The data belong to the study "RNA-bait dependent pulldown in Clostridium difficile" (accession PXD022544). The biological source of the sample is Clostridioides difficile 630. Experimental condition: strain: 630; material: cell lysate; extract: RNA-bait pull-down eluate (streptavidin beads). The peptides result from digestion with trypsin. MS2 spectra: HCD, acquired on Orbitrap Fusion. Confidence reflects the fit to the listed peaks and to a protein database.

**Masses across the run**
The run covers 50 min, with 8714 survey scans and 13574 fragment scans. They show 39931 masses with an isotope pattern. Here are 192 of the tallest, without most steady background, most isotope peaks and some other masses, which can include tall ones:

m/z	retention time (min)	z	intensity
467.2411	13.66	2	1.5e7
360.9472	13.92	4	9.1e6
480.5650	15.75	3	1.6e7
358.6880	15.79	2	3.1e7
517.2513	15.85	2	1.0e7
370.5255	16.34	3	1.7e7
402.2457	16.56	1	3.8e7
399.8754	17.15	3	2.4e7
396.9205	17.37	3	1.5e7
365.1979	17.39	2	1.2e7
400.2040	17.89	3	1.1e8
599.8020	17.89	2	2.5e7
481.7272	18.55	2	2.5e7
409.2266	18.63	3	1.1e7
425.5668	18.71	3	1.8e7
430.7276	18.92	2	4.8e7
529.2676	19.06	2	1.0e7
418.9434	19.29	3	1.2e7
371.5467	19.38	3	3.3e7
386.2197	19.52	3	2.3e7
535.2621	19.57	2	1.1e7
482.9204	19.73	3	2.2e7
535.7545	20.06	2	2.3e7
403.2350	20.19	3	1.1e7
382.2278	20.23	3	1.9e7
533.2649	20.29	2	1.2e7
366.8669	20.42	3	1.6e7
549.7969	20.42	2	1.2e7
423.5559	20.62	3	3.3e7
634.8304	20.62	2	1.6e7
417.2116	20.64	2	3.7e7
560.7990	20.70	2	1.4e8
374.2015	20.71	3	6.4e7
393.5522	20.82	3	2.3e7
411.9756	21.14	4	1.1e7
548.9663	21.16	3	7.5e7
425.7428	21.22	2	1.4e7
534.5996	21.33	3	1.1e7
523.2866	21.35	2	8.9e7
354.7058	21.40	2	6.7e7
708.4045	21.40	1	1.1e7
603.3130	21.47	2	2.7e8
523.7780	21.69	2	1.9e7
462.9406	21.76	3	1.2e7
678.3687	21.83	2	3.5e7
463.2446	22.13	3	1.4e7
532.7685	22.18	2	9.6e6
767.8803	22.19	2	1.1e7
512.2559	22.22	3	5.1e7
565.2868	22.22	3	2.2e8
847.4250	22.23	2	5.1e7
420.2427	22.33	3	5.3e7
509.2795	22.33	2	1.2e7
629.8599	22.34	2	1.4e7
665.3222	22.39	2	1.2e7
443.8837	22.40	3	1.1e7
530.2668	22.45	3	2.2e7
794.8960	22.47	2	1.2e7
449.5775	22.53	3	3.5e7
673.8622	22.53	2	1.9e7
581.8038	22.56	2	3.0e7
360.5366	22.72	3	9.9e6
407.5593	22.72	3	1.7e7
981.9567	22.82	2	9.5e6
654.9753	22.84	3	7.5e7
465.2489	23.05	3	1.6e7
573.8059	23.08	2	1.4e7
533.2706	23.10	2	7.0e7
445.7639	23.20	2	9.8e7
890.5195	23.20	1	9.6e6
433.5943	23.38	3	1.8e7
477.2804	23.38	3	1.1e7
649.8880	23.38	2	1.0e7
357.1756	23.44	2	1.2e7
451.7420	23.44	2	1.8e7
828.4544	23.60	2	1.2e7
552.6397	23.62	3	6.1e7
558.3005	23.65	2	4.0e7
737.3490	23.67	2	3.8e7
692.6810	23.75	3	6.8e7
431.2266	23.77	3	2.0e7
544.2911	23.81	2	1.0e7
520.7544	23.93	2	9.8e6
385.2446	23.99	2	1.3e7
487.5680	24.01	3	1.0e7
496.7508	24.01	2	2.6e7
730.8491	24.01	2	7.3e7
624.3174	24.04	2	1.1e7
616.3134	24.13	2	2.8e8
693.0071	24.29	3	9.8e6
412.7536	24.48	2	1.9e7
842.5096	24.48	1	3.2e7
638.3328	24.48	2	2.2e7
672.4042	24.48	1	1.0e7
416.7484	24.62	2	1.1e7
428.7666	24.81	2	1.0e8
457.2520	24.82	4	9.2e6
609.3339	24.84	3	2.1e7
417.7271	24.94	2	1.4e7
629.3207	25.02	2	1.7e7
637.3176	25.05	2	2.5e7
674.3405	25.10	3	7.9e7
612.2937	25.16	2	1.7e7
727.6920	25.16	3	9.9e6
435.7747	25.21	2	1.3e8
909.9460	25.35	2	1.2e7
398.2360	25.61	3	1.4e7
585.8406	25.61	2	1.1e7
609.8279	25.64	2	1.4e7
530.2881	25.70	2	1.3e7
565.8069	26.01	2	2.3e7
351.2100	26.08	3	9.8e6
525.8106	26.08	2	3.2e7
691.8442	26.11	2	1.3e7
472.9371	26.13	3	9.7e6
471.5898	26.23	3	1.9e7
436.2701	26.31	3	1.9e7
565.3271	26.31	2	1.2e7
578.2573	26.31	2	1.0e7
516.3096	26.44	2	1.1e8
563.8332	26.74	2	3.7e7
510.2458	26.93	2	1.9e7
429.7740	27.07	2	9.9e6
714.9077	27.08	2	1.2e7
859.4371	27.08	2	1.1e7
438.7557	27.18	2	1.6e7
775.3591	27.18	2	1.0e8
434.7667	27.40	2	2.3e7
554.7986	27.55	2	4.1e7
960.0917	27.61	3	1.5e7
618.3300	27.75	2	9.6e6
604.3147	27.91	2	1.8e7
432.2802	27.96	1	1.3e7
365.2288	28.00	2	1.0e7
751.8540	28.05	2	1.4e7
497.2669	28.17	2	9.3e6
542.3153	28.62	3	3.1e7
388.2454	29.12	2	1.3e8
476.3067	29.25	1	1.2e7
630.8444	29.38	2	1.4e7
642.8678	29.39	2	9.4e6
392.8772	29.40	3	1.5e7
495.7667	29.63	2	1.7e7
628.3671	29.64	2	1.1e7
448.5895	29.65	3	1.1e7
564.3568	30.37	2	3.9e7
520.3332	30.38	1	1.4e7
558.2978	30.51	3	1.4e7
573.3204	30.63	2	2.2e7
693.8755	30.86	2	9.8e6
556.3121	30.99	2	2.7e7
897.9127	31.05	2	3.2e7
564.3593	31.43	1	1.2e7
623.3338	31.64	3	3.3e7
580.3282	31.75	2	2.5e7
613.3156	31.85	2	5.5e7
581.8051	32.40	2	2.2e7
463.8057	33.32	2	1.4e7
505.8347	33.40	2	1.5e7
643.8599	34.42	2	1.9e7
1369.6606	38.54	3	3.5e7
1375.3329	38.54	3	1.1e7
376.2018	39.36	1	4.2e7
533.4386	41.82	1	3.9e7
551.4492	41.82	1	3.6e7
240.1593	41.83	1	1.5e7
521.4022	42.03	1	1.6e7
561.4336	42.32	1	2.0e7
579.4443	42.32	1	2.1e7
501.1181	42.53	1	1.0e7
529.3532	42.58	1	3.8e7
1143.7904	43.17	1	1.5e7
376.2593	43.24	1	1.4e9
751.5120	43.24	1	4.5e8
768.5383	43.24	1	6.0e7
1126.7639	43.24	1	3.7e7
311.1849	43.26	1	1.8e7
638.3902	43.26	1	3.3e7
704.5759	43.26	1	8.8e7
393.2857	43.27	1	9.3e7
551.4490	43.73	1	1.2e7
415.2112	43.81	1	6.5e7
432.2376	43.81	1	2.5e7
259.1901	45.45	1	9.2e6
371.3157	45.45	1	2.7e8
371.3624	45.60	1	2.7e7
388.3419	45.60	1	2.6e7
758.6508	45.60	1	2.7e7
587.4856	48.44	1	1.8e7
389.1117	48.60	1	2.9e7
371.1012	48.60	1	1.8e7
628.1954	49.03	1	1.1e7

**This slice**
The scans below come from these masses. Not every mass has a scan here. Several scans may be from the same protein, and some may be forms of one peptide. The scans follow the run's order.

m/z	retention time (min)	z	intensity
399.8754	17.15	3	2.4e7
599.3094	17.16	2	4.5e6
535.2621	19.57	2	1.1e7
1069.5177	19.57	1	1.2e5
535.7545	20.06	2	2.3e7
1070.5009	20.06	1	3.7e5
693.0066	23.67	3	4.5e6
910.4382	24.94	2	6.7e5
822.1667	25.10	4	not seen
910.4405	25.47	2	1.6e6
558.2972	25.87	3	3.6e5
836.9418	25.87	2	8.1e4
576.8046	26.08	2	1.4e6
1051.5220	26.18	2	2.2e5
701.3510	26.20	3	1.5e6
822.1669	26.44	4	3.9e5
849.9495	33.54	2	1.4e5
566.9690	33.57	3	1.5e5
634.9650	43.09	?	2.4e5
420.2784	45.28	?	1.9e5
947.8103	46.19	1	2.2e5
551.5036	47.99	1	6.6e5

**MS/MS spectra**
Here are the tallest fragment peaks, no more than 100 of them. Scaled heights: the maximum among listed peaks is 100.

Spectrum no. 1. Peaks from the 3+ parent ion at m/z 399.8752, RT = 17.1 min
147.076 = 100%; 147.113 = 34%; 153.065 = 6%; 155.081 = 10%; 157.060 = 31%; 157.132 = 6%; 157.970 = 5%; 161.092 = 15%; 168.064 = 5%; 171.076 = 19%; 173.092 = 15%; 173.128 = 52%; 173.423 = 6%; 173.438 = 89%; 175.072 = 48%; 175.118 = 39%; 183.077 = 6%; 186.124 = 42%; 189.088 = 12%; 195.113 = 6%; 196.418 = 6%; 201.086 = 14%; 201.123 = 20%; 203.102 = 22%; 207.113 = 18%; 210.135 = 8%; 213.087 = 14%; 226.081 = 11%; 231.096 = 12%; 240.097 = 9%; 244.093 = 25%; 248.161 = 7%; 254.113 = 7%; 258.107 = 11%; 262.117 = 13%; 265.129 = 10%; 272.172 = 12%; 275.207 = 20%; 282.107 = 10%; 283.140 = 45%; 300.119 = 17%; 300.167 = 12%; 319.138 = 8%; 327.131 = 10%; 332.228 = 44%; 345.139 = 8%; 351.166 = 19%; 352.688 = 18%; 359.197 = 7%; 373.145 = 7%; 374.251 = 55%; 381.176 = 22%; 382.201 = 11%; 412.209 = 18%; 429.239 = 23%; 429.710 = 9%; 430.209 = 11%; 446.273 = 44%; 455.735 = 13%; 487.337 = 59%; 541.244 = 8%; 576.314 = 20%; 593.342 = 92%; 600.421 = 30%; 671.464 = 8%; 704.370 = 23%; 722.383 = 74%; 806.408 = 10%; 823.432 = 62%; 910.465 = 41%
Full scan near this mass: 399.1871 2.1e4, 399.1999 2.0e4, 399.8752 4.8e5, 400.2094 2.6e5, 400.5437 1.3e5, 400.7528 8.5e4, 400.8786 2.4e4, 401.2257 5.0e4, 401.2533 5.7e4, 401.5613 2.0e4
Matched peaks:
mz,ion
147.113,y1
275.207,y2
332.228,y3
446.273,y4
593.342,y5
722.383,y6
823.432,y7
910.465,y8
455.735,y8 2+
201.123,b2
429.239,y4-NH3
576.314,y5-NH3
704.370,y6-H2O
352.688,y6-H2O 2+
806.408,y7-NH3
173.128,a2
300.167,internal-NGK
319.138,internal-FNG
Putative IDs: {"ISSSTEFNGKK": "almost certain, 99%"}

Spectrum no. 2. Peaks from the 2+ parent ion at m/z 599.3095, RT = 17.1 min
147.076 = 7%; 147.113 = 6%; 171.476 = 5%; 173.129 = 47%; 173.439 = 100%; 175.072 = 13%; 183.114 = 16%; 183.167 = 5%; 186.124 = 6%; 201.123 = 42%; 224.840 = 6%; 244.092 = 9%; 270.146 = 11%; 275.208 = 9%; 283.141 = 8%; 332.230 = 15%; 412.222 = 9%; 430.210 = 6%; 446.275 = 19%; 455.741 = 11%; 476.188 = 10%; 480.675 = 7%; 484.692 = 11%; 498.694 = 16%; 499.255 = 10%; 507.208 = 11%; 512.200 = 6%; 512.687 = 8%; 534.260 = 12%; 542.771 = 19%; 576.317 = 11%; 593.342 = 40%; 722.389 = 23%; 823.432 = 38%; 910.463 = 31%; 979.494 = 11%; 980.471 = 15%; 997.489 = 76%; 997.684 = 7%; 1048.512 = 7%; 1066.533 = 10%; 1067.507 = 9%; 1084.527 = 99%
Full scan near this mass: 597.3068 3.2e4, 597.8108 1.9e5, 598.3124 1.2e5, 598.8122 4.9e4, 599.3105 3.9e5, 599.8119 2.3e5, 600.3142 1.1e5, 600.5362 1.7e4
Same neutral mass as scan 1, in a different charge state and at about the same time. Shared peaks include scan 1's y2, y3, y4, y5, y6, y7, y8 and y8 2+.
Matched peaks:
mz,ion
147.113,y1
275.208,y2
332.230,y3
446.275,y4
593.342,y5
722.389,y6
823.432,y7
412.222,y7 2+
910.463,y8
455.741,y8 2+
997.489,y9
499.255,y9 2+
1084.527,y10
542.771,y10 2+
201.123,b2
576.317,y5-NH3
979.494,y9-H2O
980.471,y9-NH3
1066.533,y10-H2O
1067.507,y10-NH3
534.260,y10-NH3 2+
183.114,b2-H2O
270.146,b3-H2O
173.129,a2
147.076,internal-SS-CO
175.072,internal-SS
186.124,internal-GK
Putative IDs: {"ISSSTEFNGKK": "almost certain, 99%"}

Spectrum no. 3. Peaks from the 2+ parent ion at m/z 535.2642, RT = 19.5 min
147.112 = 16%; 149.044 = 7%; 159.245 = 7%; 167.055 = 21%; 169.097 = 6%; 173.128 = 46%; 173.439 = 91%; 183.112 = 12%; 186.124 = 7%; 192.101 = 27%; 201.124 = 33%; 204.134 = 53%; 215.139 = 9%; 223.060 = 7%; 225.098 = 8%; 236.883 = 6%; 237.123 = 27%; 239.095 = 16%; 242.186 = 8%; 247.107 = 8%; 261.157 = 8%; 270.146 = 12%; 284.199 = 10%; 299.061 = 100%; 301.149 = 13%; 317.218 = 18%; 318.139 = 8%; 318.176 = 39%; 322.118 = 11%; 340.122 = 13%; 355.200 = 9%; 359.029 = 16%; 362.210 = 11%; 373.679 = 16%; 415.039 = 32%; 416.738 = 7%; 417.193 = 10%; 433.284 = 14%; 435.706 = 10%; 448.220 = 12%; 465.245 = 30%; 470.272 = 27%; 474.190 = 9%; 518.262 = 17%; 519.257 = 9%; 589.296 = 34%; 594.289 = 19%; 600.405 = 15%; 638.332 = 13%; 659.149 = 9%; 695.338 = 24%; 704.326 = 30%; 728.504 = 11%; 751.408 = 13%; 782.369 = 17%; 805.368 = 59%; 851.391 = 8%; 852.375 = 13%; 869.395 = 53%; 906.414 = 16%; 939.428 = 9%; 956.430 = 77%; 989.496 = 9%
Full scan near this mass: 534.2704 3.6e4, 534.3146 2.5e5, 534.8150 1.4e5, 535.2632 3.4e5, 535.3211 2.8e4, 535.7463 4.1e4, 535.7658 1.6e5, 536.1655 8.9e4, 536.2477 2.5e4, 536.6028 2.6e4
Relative to scan 1, the neutral mass is about 128.09 Da lighter. Shared peaks include scan 1's b2 and y1. Shifted by that mass: scan 1's y3 to 204.134 (y2 here), y4 to 318.176 (y3 here), y5 to 465.245 (y4 here), y6 to 594.289 (y5 here), y7 to 695.338 (y6 here).
Matched peaks:
mz,ion
147.112,y1
204.134,y2
318.176,y3
465.245,y4
594.289,y5
695.338,y6
782.369,y7
869.395,y8
956.430,y9
201.124,b2
186.124,y2-H2O
301.149,y3-NH3
448.220,y4-NH3
851.391,y8-H2O
852.375,y8-NH3
183.112,b2-H2O
270.146,b3-H2O
173.128,a2
Putative IDs: {"ISSSTEFNGK": "almost certain, 99%"}
Another precursor seems to contribute: DSHKGIIIGK/2 at m/z 534.32, with y3 317.218, b3 340.122, y6 600.405, y7 728.504, b7 751.408

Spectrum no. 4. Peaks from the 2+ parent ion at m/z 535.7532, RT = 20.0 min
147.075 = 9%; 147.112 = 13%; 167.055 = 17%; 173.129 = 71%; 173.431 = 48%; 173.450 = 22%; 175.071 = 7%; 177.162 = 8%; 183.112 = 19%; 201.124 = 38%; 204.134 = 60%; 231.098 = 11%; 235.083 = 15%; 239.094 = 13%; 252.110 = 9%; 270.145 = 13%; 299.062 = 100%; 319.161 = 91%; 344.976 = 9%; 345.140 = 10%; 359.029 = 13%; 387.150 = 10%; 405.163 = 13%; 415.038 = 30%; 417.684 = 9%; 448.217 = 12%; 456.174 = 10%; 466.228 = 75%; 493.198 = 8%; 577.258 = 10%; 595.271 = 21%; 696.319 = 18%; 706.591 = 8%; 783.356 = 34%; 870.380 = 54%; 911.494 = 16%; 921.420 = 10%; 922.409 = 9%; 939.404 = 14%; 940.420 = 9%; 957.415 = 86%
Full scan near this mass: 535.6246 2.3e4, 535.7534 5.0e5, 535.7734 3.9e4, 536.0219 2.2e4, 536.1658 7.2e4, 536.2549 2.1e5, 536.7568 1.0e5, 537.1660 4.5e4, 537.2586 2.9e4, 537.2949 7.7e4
Relative to scan 3, the neutral mass is about 0.98 Da heavier. Shared peaks include that scan's b2, y1 and y2. Shifted by that mass: scan 3's y3 to 319.161, y4 to 466.228, y5 to 595.271, y6 to 696.319, y7 to 783.356.
Matched peaks:
mz,ion
147.112,y1
204.134,y2
319.161,y3
466.228,y4
595.271,y5
696.319,y6
783.356,y7
870.380,y8
957.415,y9
201.124,b2
448.217,y4-H2O
577.258,y5-H2O
939.404,y9-H2O
183.112,b2-H2O
270.145,b3-H2O
173.129,a2
147.075,internal-SS-CO
175.071,internal-SS
231.098,internal-TE
405.163,internal-SSTE
Putative IDs: {"ISSSTEFN[Deamidated]GK": "almost certain, 99%"}

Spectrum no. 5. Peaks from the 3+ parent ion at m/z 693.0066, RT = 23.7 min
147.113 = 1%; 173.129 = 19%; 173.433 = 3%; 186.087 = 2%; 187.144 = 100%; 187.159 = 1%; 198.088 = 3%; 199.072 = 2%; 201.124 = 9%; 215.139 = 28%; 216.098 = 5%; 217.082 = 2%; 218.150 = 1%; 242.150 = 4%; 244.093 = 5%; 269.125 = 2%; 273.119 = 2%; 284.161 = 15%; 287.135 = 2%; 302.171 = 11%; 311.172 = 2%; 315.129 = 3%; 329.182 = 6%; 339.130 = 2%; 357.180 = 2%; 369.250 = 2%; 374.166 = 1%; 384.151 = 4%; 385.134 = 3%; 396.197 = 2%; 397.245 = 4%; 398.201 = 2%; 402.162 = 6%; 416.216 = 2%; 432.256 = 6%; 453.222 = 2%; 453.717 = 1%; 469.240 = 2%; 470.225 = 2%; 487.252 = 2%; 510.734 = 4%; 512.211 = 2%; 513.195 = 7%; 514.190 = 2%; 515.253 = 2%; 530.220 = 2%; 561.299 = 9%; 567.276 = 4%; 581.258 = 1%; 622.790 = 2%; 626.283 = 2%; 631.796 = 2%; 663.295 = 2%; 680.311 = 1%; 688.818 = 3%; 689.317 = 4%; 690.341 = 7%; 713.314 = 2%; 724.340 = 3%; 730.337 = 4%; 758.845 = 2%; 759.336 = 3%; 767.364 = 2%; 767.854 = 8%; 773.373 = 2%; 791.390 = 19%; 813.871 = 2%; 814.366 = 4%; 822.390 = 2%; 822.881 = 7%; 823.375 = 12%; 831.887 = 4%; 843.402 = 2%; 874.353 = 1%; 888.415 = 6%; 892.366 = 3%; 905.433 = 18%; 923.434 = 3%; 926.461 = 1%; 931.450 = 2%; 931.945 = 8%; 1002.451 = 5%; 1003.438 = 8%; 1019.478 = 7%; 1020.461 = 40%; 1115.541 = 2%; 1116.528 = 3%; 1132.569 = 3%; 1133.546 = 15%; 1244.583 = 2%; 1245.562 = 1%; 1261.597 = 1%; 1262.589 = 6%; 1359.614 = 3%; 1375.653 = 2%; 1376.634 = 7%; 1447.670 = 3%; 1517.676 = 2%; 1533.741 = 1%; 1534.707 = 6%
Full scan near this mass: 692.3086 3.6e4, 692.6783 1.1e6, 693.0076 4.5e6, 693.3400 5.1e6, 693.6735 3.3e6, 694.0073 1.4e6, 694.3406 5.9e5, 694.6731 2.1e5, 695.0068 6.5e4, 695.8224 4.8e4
Matched peaks:
mz,ion
147.113,y1
432.256,y3
561.299,y4
690.341,y5
791.390,y6
396.197,y6 2+
905.433,y7
453.222,y7 2+
1020.461,y8
510.734,y8 2+
1133.546,y9
567.276,y9 2+
1262.589,y10
631.796,y10 2+
1376.634,y11
688.818,y11 2+
1447.670,y12
724.340,y12 2+
1534.707,y13
767.854,y13 2+
831.887,y14 2+
888.415,y15 2+
931.945,y16 2+
215.139,b2
302.171,b3
773.373,y6-H2O
1002.451,y8-H2O
1003.438,y8-NH3
1115.541,y9-H2O
1116.528,y9-NH3
1244.583,y10-H2O
1245.562,y10-NH3
622.790,y10-H2O 2+
1359.614,y11-NH3
680.311,y11-NH3 2+
1517.676,y13-NH3
758.845,y13-H2O 2+
759.336,y13-NH3 2+
822.881,y14-H2O 2+
823.375,y14-NH3 2+
923.434,y16-NH3 2+
284.161,b3-H2O
397.245,b4-H2O
926.461,b9-H2O
187.144,a2
173.129,internal-LS-CO
186.087,internal-AN
198.088,internal-QS-H2O
201.124,internal-LS
216.098,internal-QS
242.150,internal-LQ
244.093,internal-NE
269.125,internal-QSA-H2O
273.119,internal-SAN
287.135,internal-QSA
311.172,internal-SLQ-H2O
315.129,internal-ANE
329.182,internal-SLQ
357.180,internal-NEI
402.162,internal-SANE
416.216,internal-SLQS
689.317,y11 2+ isotope
Putative IDs: {"TLSLQSANEIN[Deamidated]NTEEREK": "highly likely, 95%"}

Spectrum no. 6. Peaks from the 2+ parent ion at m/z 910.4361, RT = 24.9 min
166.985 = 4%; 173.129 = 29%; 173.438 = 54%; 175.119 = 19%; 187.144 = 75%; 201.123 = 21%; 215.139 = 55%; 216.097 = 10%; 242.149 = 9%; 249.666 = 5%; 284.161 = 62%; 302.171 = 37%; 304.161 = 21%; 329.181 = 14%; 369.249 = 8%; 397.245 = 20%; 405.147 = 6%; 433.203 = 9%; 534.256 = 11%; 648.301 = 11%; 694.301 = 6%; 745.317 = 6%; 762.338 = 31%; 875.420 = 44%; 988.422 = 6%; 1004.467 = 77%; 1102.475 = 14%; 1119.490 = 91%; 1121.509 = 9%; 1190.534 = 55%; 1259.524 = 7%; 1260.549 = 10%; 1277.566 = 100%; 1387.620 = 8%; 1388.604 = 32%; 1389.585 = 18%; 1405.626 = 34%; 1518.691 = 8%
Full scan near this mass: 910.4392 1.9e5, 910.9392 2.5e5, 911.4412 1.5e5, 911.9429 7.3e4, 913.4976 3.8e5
Compared with scan 5, this peptide measures about 257.14 Da lighter. The peaks in common include that scan's b2 and b3. Shifted by that mass: that scan's y3 to 175.119 (y1 here), y4 to 304.161 (y2 here), y5 to 433.203 (y3 here), y6 to 534.256 (y4 here), y7 to 648.301 (y5 here).
Matched peaks:
mz,ion
175.119,y1
304.161,y2
433.203,y3
534.256,y4
648.301,y5
762.338,y6
875.420,y7
1004.467,y8
1119.490,y9
1190.534,y10
1277.566,y11
1405.626,y12
1518.691,y13
215.139,b2
302.171,b3
745.317,y6-NH3
1102.475,y9-NH3
1260.549,y11-NH3
1387.620,y12-H2O
1388.604,y12-NH3
694.301,y12-H2O 2+
284.161,b3-H2O
397.245,b4-H2O
187.144,a2
173.129,internal-LS-CO
201.123,internal-LS
216.097,internal-QS
242.149,internal-LQ
329.181,internal-SLQ
Putative IDs: {"TLSLQSAN[Deamidated]EINNTEER": "almost certain, 99%"}

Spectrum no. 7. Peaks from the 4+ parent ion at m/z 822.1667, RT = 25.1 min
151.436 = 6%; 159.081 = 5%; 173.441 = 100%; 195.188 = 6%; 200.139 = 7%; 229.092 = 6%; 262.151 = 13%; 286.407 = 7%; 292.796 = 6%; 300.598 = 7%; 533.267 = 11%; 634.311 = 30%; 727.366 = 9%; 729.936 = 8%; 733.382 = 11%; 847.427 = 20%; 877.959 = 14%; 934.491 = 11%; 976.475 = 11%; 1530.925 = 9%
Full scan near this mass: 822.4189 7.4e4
Matched peaks:
mz,ion
262.151,y2
533.267,y5
634.311,y6
733.382,y7
847.427,y8
976.475,y9
200.139,b2
877.959,b16 2+
934.491,b17 2+
229.092,internal-NN
Putative IDs: {"AKLGAQQNRLESTQN[Deamidated]NLNNTLENVTAAESR": "less likely, 20%", "AKLGAQQN[Deamidated]RLESTQNNLNNTLENVTAAESR": "less likely, 20%", "AKLGAQQNRLESTQNN[Deamidated]LNNTLENVTAAESR": "less likely, 15%", "AKLGAQQNRLESTQNNLN[Deamidated]NTLENVTAAESR": "less likely, 10%"}

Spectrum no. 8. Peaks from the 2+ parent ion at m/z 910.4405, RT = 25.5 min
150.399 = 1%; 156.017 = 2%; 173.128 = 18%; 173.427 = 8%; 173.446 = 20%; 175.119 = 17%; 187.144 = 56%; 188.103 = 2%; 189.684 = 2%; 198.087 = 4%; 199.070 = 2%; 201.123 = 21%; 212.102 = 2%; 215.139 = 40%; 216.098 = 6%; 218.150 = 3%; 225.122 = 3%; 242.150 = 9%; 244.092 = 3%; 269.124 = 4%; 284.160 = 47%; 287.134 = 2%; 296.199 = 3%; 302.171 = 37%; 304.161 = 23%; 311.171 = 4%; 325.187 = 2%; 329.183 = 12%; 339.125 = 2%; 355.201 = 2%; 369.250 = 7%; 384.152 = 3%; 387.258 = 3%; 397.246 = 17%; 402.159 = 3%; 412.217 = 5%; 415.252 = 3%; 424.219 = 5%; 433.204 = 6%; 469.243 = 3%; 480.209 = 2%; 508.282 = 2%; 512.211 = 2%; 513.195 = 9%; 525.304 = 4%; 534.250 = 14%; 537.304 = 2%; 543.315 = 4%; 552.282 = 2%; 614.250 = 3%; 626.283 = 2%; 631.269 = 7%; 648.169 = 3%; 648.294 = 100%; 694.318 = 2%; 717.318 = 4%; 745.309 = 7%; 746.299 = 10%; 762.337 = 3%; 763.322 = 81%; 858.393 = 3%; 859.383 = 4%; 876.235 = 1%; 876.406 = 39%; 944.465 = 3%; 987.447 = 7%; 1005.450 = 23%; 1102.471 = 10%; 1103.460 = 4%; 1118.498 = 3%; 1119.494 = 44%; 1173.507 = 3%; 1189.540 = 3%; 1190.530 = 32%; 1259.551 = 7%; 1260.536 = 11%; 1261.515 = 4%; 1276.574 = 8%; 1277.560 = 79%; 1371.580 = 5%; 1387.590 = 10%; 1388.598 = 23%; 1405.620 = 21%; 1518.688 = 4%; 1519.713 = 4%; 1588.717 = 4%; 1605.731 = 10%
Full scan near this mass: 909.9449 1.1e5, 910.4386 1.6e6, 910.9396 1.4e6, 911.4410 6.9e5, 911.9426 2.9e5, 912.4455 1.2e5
Same precursor as scan 6. A modification may sit on another residue here, which would move the fragments between the two sites. The peaks in common include scan 6's y3, y4, y5, y9, y10, y11, y12 and y13.
Matched peaks:
mz,ion
175.119,y1
304.161,y2
433.204,y3
534.250,y4
648.294,y5
763.322,y6
876.406,y7
1005.450,y8
1119.494,y9
1190.530,y10
1277.560,y11
1405.620,y12
1518.688,y13
1605.731,y14
215.139,b2
302.171,b3
415.252,b4
543.315,b5
944.465,b9
287.134,y2-NH3
631.269,y5-NH3
745.309,y6-H2O
746.299,y6-NH3
858.393,y7-H2O
859.383,y7-NH3
987.447,y8-H2O
1102.471,y9-NH3
1173.507,y10-NH3
1259.551,y11-H2O
1260.536,y11-NH3
1388.598,y12-NH3
1588.717,y14-NH3
284.160,b3-H2O
397.246,b4-H2O
525.304,b5-H2O
187.144,a2
387.258,a4
173.128,internal-LS-CO
188.103,internal-QS-CO
198.087,internal-QS-H2O
201.123,internal-LS
216.098,internal-QS
242.150,internal-LQ
244.092,internal-NE
311.171,internal-SLQ-H2O
329.183,internal-SLQ
402.159,internal-SANE
Putative IDs: {"TLSLQSANEIN[Deamidated]NTEER": "almost certain, 98%"}

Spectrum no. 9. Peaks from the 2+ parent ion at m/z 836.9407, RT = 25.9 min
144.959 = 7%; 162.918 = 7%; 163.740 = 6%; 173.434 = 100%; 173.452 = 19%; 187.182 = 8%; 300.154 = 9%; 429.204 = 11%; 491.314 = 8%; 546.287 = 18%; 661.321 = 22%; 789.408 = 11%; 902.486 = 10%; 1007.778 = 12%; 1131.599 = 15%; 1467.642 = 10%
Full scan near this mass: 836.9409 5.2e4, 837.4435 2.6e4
Matched peaks:
mz,ion
546.287,y4
661.321,y5
789.408,y6
902.486,y7
1131.599,y9
300.154,b3
429.204,b4
Putative IDs: {"IADELTQLKDEIER": "almost certain, 99%"}

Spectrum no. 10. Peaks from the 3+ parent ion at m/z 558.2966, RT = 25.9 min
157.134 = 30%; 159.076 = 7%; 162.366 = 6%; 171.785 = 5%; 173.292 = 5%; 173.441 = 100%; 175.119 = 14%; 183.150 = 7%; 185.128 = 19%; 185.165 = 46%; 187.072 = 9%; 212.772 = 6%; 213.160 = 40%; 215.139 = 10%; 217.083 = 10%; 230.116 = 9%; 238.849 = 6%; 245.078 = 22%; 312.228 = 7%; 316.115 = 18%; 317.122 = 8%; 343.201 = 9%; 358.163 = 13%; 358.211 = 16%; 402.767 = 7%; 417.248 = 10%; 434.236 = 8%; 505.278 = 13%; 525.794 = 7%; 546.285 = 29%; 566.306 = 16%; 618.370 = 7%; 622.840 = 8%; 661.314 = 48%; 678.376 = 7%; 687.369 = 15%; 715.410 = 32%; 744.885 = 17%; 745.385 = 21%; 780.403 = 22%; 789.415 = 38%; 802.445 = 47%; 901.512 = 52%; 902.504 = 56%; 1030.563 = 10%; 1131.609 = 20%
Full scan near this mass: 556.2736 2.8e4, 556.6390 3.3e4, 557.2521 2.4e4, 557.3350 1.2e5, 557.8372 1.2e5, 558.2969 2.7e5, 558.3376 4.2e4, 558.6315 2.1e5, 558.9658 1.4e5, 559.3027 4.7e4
Same neutral mass as scan 9, in a different charge state and at about the same time. The peaks in common include scan 9's y4, y5, y6, y7 and y9.
Matched peaks:
mz,ion
175.119,y1
417.248,y3
546.285,y4
661.314,y5
789.415,y6
902.504,y7
1030.563,y8
1131.609,y9
566.306,y9 2+
622.840,y10 2+
687.369,y11 2+
744.885,y12 2+
780.403,y13 2+
185.128,b2
157.134,a2
316.115,internal-ADE
343.201,internal-LTQ
358.163,internal-DEL
745.385,y12 2+ isotope
Putative IDs: {"IADELTQLKDEIER": "almost certain, 99%"}
Another precursor seems to contribute: VIVSPIAGTTR/2 at m/z 557.34, with b2 213.160, b3 312.228, y4 434.236, y5 505.278, y7 715.410, y8 802.445, y9 901.512

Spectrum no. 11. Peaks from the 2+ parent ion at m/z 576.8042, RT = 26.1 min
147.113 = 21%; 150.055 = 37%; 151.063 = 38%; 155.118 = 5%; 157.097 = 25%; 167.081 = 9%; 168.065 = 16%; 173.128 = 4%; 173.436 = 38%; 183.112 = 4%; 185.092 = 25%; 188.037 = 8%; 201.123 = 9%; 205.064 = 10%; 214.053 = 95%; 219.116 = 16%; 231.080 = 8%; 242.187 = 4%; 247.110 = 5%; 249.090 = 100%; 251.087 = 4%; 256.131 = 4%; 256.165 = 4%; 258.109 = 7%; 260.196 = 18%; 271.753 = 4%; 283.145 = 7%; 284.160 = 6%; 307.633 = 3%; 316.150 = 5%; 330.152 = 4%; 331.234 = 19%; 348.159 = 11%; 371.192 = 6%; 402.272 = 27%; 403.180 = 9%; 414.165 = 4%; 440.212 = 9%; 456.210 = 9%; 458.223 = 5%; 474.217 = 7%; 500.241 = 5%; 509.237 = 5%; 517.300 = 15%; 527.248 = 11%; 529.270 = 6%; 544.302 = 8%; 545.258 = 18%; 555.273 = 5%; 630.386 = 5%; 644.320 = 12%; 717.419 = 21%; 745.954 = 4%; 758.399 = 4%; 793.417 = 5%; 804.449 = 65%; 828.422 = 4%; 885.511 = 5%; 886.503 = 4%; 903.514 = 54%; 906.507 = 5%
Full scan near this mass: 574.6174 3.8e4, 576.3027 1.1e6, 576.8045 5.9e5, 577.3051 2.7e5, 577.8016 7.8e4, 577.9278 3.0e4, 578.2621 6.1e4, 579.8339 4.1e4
Matched peaks:
mz,ion
147.113,y1
260.196,y2
331.234,y3
402.272,y4
517.300,y5
630.386,y6
717.419,y7
804.449,y8
903.514,y9
249.090,b2
348.159,b3
242.187,y2-H2O
885.511,y9-H2O
185.092,b2-CH4SO
231.080,b2-H2O
284.160,b3-CH4SO
330.152,b3-H2O
371.192,b4-CH4SO
458.223,b5-CH4SO
544.302,prec-CH4SO 2+
173.128,internal-SL-CO
183.112,internal-SL-H2O
201.123,internal-SL
219.116,internal-M[Oxidation]V-CO
247.110,internal-M[Oxidation]V
256.165,internal-AAL
258.109,internal-DAA
316.150,internal-SLD
403.180,internal-SSLD
Putative IDs: {"TM[Oxidation]VSSLDAALK isolated at M+1": "almost certain, 99%"}

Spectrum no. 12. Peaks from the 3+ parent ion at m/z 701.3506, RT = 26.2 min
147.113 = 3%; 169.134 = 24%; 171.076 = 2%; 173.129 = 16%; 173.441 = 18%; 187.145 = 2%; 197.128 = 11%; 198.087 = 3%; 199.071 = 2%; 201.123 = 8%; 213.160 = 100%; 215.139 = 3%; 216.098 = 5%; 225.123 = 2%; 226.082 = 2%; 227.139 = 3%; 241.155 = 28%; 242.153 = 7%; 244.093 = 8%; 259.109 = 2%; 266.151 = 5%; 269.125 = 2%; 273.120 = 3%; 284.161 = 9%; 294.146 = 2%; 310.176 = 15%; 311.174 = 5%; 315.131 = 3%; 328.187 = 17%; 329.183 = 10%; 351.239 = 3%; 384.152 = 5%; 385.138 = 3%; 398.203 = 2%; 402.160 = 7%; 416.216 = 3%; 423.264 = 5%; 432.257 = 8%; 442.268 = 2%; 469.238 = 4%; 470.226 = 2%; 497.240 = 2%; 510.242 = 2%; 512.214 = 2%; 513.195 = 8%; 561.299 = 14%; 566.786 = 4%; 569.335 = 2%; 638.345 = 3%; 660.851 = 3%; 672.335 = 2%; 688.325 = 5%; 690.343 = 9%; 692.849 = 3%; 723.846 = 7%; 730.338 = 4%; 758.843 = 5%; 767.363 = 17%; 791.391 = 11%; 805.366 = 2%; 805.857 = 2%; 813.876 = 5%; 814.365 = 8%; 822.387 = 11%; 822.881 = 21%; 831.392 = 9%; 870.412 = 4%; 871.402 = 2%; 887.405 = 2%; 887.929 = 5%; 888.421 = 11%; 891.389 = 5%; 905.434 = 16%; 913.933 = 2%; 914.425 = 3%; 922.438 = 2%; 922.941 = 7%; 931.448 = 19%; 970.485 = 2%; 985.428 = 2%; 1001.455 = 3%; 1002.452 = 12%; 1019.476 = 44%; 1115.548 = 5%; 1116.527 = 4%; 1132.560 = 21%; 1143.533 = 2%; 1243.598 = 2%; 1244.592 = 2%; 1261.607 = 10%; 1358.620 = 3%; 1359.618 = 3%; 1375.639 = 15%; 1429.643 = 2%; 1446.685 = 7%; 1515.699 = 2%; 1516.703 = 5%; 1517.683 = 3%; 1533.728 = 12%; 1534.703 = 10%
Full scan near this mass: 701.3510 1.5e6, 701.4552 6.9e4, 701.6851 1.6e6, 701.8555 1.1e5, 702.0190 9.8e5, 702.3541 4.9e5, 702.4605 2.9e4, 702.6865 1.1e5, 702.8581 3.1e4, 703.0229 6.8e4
Compared with scan 5, the neutral mass is about 25.03 Da heavier. Recurring here: scan 5's y1, y3, y4, y5, y6 and y7.
Matched peaks:
mz,ion
147.113,y1
432.257,y3
561.299,y4
690.343,y5
791.391,y6
905.434,y7
1019.476,y8
510.242,y8 2+
1132.560,y9
566.786,y9 2+
1261.607,y10
1375.639,y11
688.325,y11 2+
1446.685,y12
723.846,y12 2+
1533.728,y13
767.363,y13 2+
831.392,y14 2+
887.929,y15 2+
931.448,y16 2+
241.155,b2
328.187,b3
569.335,b5
970.485,b9
672.335,y5-H2O
1002.452,y8-NH3
1243.598,y10-H2O
1358.620,y11-NH3
1515.699,y13-H2O
758.843,y13-NH3 2+
822.387,y14-H2O 2+
822.881,y14-NH3 2+
922.438,y16-H2O 2+
922.941,y16-NH3 2+
310.176,b3-H2O
423.264,b4-H2O
638.345,b6-H2O
213.160,a2
173.129,internal-LS-CO
198.087,internal-QS-H2O
201.123,internal-LS
216.098,internal-QS
226.082,internal-NE-H2O
244.093,internal-NE
273.120,internal-SAN
311.174,internal-SLQ-H2O
315.131,internal-ANE
329.183,internal-SLQ
402.160,internal-SANE
416.216,internal-SLQS
442.268,internal-LSLQ
1244.592,y10-H2O isotope
1359.618,y11-NH3 isotope
Putative IDs: {"[Delta:H(2)C(2)]-TLSLQSANEINNTEEREK": "more likely than not, 80%"}

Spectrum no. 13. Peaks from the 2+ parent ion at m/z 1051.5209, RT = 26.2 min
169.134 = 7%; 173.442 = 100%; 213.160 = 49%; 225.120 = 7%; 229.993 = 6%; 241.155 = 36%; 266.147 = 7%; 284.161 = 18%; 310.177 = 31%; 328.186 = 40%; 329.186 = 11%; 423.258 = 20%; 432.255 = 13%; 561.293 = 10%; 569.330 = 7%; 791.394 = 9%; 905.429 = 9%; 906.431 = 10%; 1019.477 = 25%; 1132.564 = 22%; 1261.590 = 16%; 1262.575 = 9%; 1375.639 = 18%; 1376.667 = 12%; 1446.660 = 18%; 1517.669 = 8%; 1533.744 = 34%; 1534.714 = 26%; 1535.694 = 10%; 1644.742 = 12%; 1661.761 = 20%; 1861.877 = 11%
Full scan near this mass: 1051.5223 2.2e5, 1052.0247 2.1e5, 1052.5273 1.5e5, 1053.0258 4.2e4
Relative to scan 5, the neutral mass is about 25.03 Da heavier. Recurring here: scan 5's y3, y4, y6 and y7.
Matched peaks:
mz,ion
432.255,y3
561.293,y4
791.394,y6
905.429,y7
1019.477,y8
1132.564,y9
1261.590,y10
1375.639,y11
1446.660,y12
1533.744,y13
1661.761,y14
1861.877,y16
241.155,b2
328.186,b3
569.330,b5
1644.742,y14-NH3
310.177,b3-H2O
423.258,b4-H2O
213.160,a2
906.431,y7 isotope
Putative IDs: {"[Delta:H(2)C(2)]-TLSLQSANEINNTEEREK": "highly likely, 85%"}

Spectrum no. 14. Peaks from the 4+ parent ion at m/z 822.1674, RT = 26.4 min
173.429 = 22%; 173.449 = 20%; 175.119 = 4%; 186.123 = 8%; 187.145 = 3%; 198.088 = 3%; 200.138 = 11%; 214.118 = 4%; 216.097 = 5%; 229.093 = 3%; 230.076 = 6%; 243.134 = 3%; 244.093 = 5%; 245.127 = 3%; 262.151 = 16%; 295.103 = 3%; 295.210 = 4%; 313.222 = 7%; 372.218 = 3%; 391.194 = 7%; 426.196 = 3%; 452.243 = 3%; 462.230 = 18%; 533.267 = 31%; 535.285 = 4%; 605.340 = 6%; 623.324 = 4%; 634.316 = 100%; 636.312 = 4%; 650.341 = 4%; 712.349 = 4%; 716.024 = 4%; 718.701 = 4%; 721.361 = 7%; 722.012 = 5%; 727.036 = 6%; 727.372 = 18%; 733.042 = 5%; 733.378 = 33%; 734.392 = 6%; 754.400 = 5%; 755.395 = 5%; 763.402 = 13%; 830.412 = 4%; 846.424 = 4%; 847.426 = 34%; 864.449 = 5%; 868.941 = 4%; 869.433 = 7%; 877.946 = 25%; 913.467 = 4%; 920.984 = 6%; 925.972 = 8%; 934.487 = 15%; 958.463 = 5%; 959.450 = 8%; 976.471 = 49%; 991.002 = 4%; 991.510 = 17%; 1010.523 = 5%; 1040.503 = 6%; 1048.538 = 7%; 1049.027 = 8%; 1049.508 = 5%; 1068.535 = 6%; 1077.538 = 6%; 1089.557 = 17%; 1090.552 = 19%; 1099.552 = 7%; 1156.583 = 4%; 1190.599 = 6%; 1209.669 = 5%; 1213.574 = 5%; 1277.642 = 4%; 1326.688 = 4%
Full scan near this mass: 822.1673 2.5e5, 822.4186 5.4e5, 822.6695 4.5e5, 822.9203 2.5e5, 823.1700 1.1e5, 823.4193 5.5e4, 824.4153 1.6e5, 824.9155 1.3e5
Matched peaks:
mz,ion
175.119,y1
262.151,y2
391.194,y3
462.230,y4
533.267,y5
634.316,y6
733.378,y7
847.426,y8
976.471,y9
1089.557,y10
1190.599,y11
200.138,b2
313.222,b3
1209.669,b11
605.340,b11 2+
763.402,b14 2+
877.946,b16 2+
934.487,b17 2+
623.324,b17 3+
991.510,b18 2+
1048.538,b19 2+
733.042,b20 3+
1326.688,b24 2+
245.127,y2-NH3
830.412,y8-NH3
958.463,y9-H2O
959.450,y9-NH3
295.210,b3-H2O
754.400,b14-H2O 2+
868.941,b16-H2O 2+
869.433,b16-NH3 2+
925.972,b17-NH3 2+
1090.552,b20-NH3 2+
186.123,internal-NV-CO
198.088,internal-NT-H2O
214.118,internal-NV
216.097,internal-NT
229.093,internal-NN
230.076,internal-NN[Deamidated]
243.134,internal-LE
244.093,internal-EN
Putative IDs: {"AKLGAQQNRLESTQNN[Deamidated]LNNTLENVTAAESR": "less likely, 35%", "AKLGAQQNRLESTQN[Deamidated]NLNNTLENVTAAESR": "less likely, 30%", "AKLGAQQNRLESTQN[Deamidated]NLNNTIENVTAAESR": "less likely, 30%"}

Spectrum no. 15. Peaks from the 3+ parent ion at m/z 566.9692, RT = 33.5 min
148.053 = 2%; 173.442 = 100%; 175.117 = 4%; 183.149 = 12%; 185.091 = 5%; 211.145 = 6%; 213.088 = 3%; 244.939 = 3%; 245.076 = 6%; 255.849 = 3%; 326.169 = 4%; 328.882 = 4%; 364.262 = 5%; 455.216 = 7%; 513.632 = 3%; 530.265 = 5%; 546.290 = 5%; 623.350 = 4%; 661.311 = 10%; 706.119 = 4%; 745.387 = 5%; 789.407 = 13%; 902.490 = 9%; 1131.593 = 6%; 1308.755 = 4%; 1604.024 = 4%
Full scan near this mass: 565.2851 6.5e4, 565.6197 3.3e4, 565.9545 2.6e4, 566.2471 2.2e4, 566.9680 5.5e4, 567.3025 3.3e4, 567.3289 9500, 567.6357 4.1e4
Against scan 10, the neutral mass is about 26.02 Da heavier. Recurring here: that scan's y1, y4, y5, y6, y7 and y9. Shifted by that mass: that scan's b2 to 211.145.
Matched peaks:
mz,ion
175.117,y1
546.290,y4
661.311,y5
789.407,y6
902.490,y7
1131.593,y9
211.145,b2
326.169,b3
455.216,b4
183.149,a2
Putative IDs: {"[Delta:H(2)C(2)]-IADELTQLKDEIER": "highly likely, 85%"}

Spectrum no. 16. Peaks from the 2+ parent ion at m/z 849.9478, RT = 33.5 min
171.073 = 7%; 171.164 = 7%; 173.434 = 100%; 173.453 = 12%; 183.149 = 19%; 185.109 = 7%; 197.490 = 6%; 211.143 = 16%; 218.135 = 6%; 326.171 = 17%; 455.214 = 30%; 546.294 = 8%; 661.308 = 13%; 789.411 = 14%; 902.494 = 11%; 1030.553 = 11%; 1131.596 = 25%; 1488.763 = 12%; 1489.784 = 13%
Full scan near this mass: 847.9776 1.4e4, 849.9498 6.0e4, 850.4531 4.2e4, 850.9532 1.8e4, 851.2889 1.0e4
Same neutral mass as scan 15, in a different charge state and at about the same time. The peaks in common include that scan's b2, b3, b4, y4, y5, y6, y7 and y9.
Matched peaks:
mz,ion
546.294,y4
661.308,y5
789.411,y6
902.494,y7
1030.553,y8
1131.596,y9
1488.763,y12
211.143,b2
326.171,b3
455.214,b4
183.149,a2
Putative IDs: {"[Delta:H(2)C(2)]-IADELTQLKDEIER": "highly likely, 85%"}

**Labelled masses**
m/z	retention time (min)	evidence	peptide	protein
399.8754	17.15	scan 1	ISSSTEFNGKK	fliC
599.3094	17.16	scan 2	ISSSTEFNGKK	fliC
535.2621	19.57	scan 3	ISSSTEFNGK	fliC
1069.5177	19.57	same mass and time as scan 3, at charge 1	ISSSTEFNGK	fliC
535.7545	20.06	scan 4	ISSSTEFN[Deamidated]GK	fliC
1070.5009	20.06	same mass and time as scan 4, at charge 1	ISSSTEFN[Deamidated]GK	fliC
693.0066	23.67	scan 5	TLSLQSANEIN[Deamidated]NTEEREK	fliC
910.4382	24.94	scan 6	TLSLQSAN[Deamidated]EINNTEER	fliC
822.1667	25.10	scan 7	AKLGAQQNRLESTQN[Deamidated]NLNNTLENVTAAESR (only a guess)	fliC, if the peptide is right
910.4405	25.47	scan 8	TLSLQSANEIN[Deamidated]NTEER	fliC
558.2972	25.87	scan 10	IADELTQLKDEIER	fliC
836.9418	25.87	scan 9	IADELTQLKDEIER	fliC
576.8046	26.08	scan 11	TM[Oxidation]VSSLDAALK isolated at M+1	fliC
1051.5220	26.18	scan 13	[Delta:H(2)C(2)]-TLSLQSANEINNTEEREK	fliC
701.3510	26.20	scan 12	[Delta:H(2)C(2)]-TLSLQSANEINNTEEREK (uncertain)	fliC, if the peptide is right
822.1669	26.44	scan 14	AKLGAQQNRLESTQNN[Deamidated]LNNTLENVTAAESR (site uncertain)	fliC
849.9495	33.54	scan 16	[Delta:H(2)C(2)]-IADELTQLKDEIER	fliC
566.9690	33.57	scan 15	[Delta:H(2)C(2)]-IADELTQLKDEIER	fliC
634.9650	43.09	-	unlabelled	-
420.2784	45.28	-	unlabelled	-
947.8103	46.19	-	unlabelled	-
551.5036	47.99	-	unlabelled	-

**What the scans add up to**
- Scans 1, 2, 3, 4, 5, 6, 8, 9, 10, 11, 13, 14, 15 and 16: 7 peptides of Flagellin (fliC, Q18CX7). These scans cover residues 92-134, 202-212 and 219-248 of its 290 residues. Scans 7 and 12 may belong here too.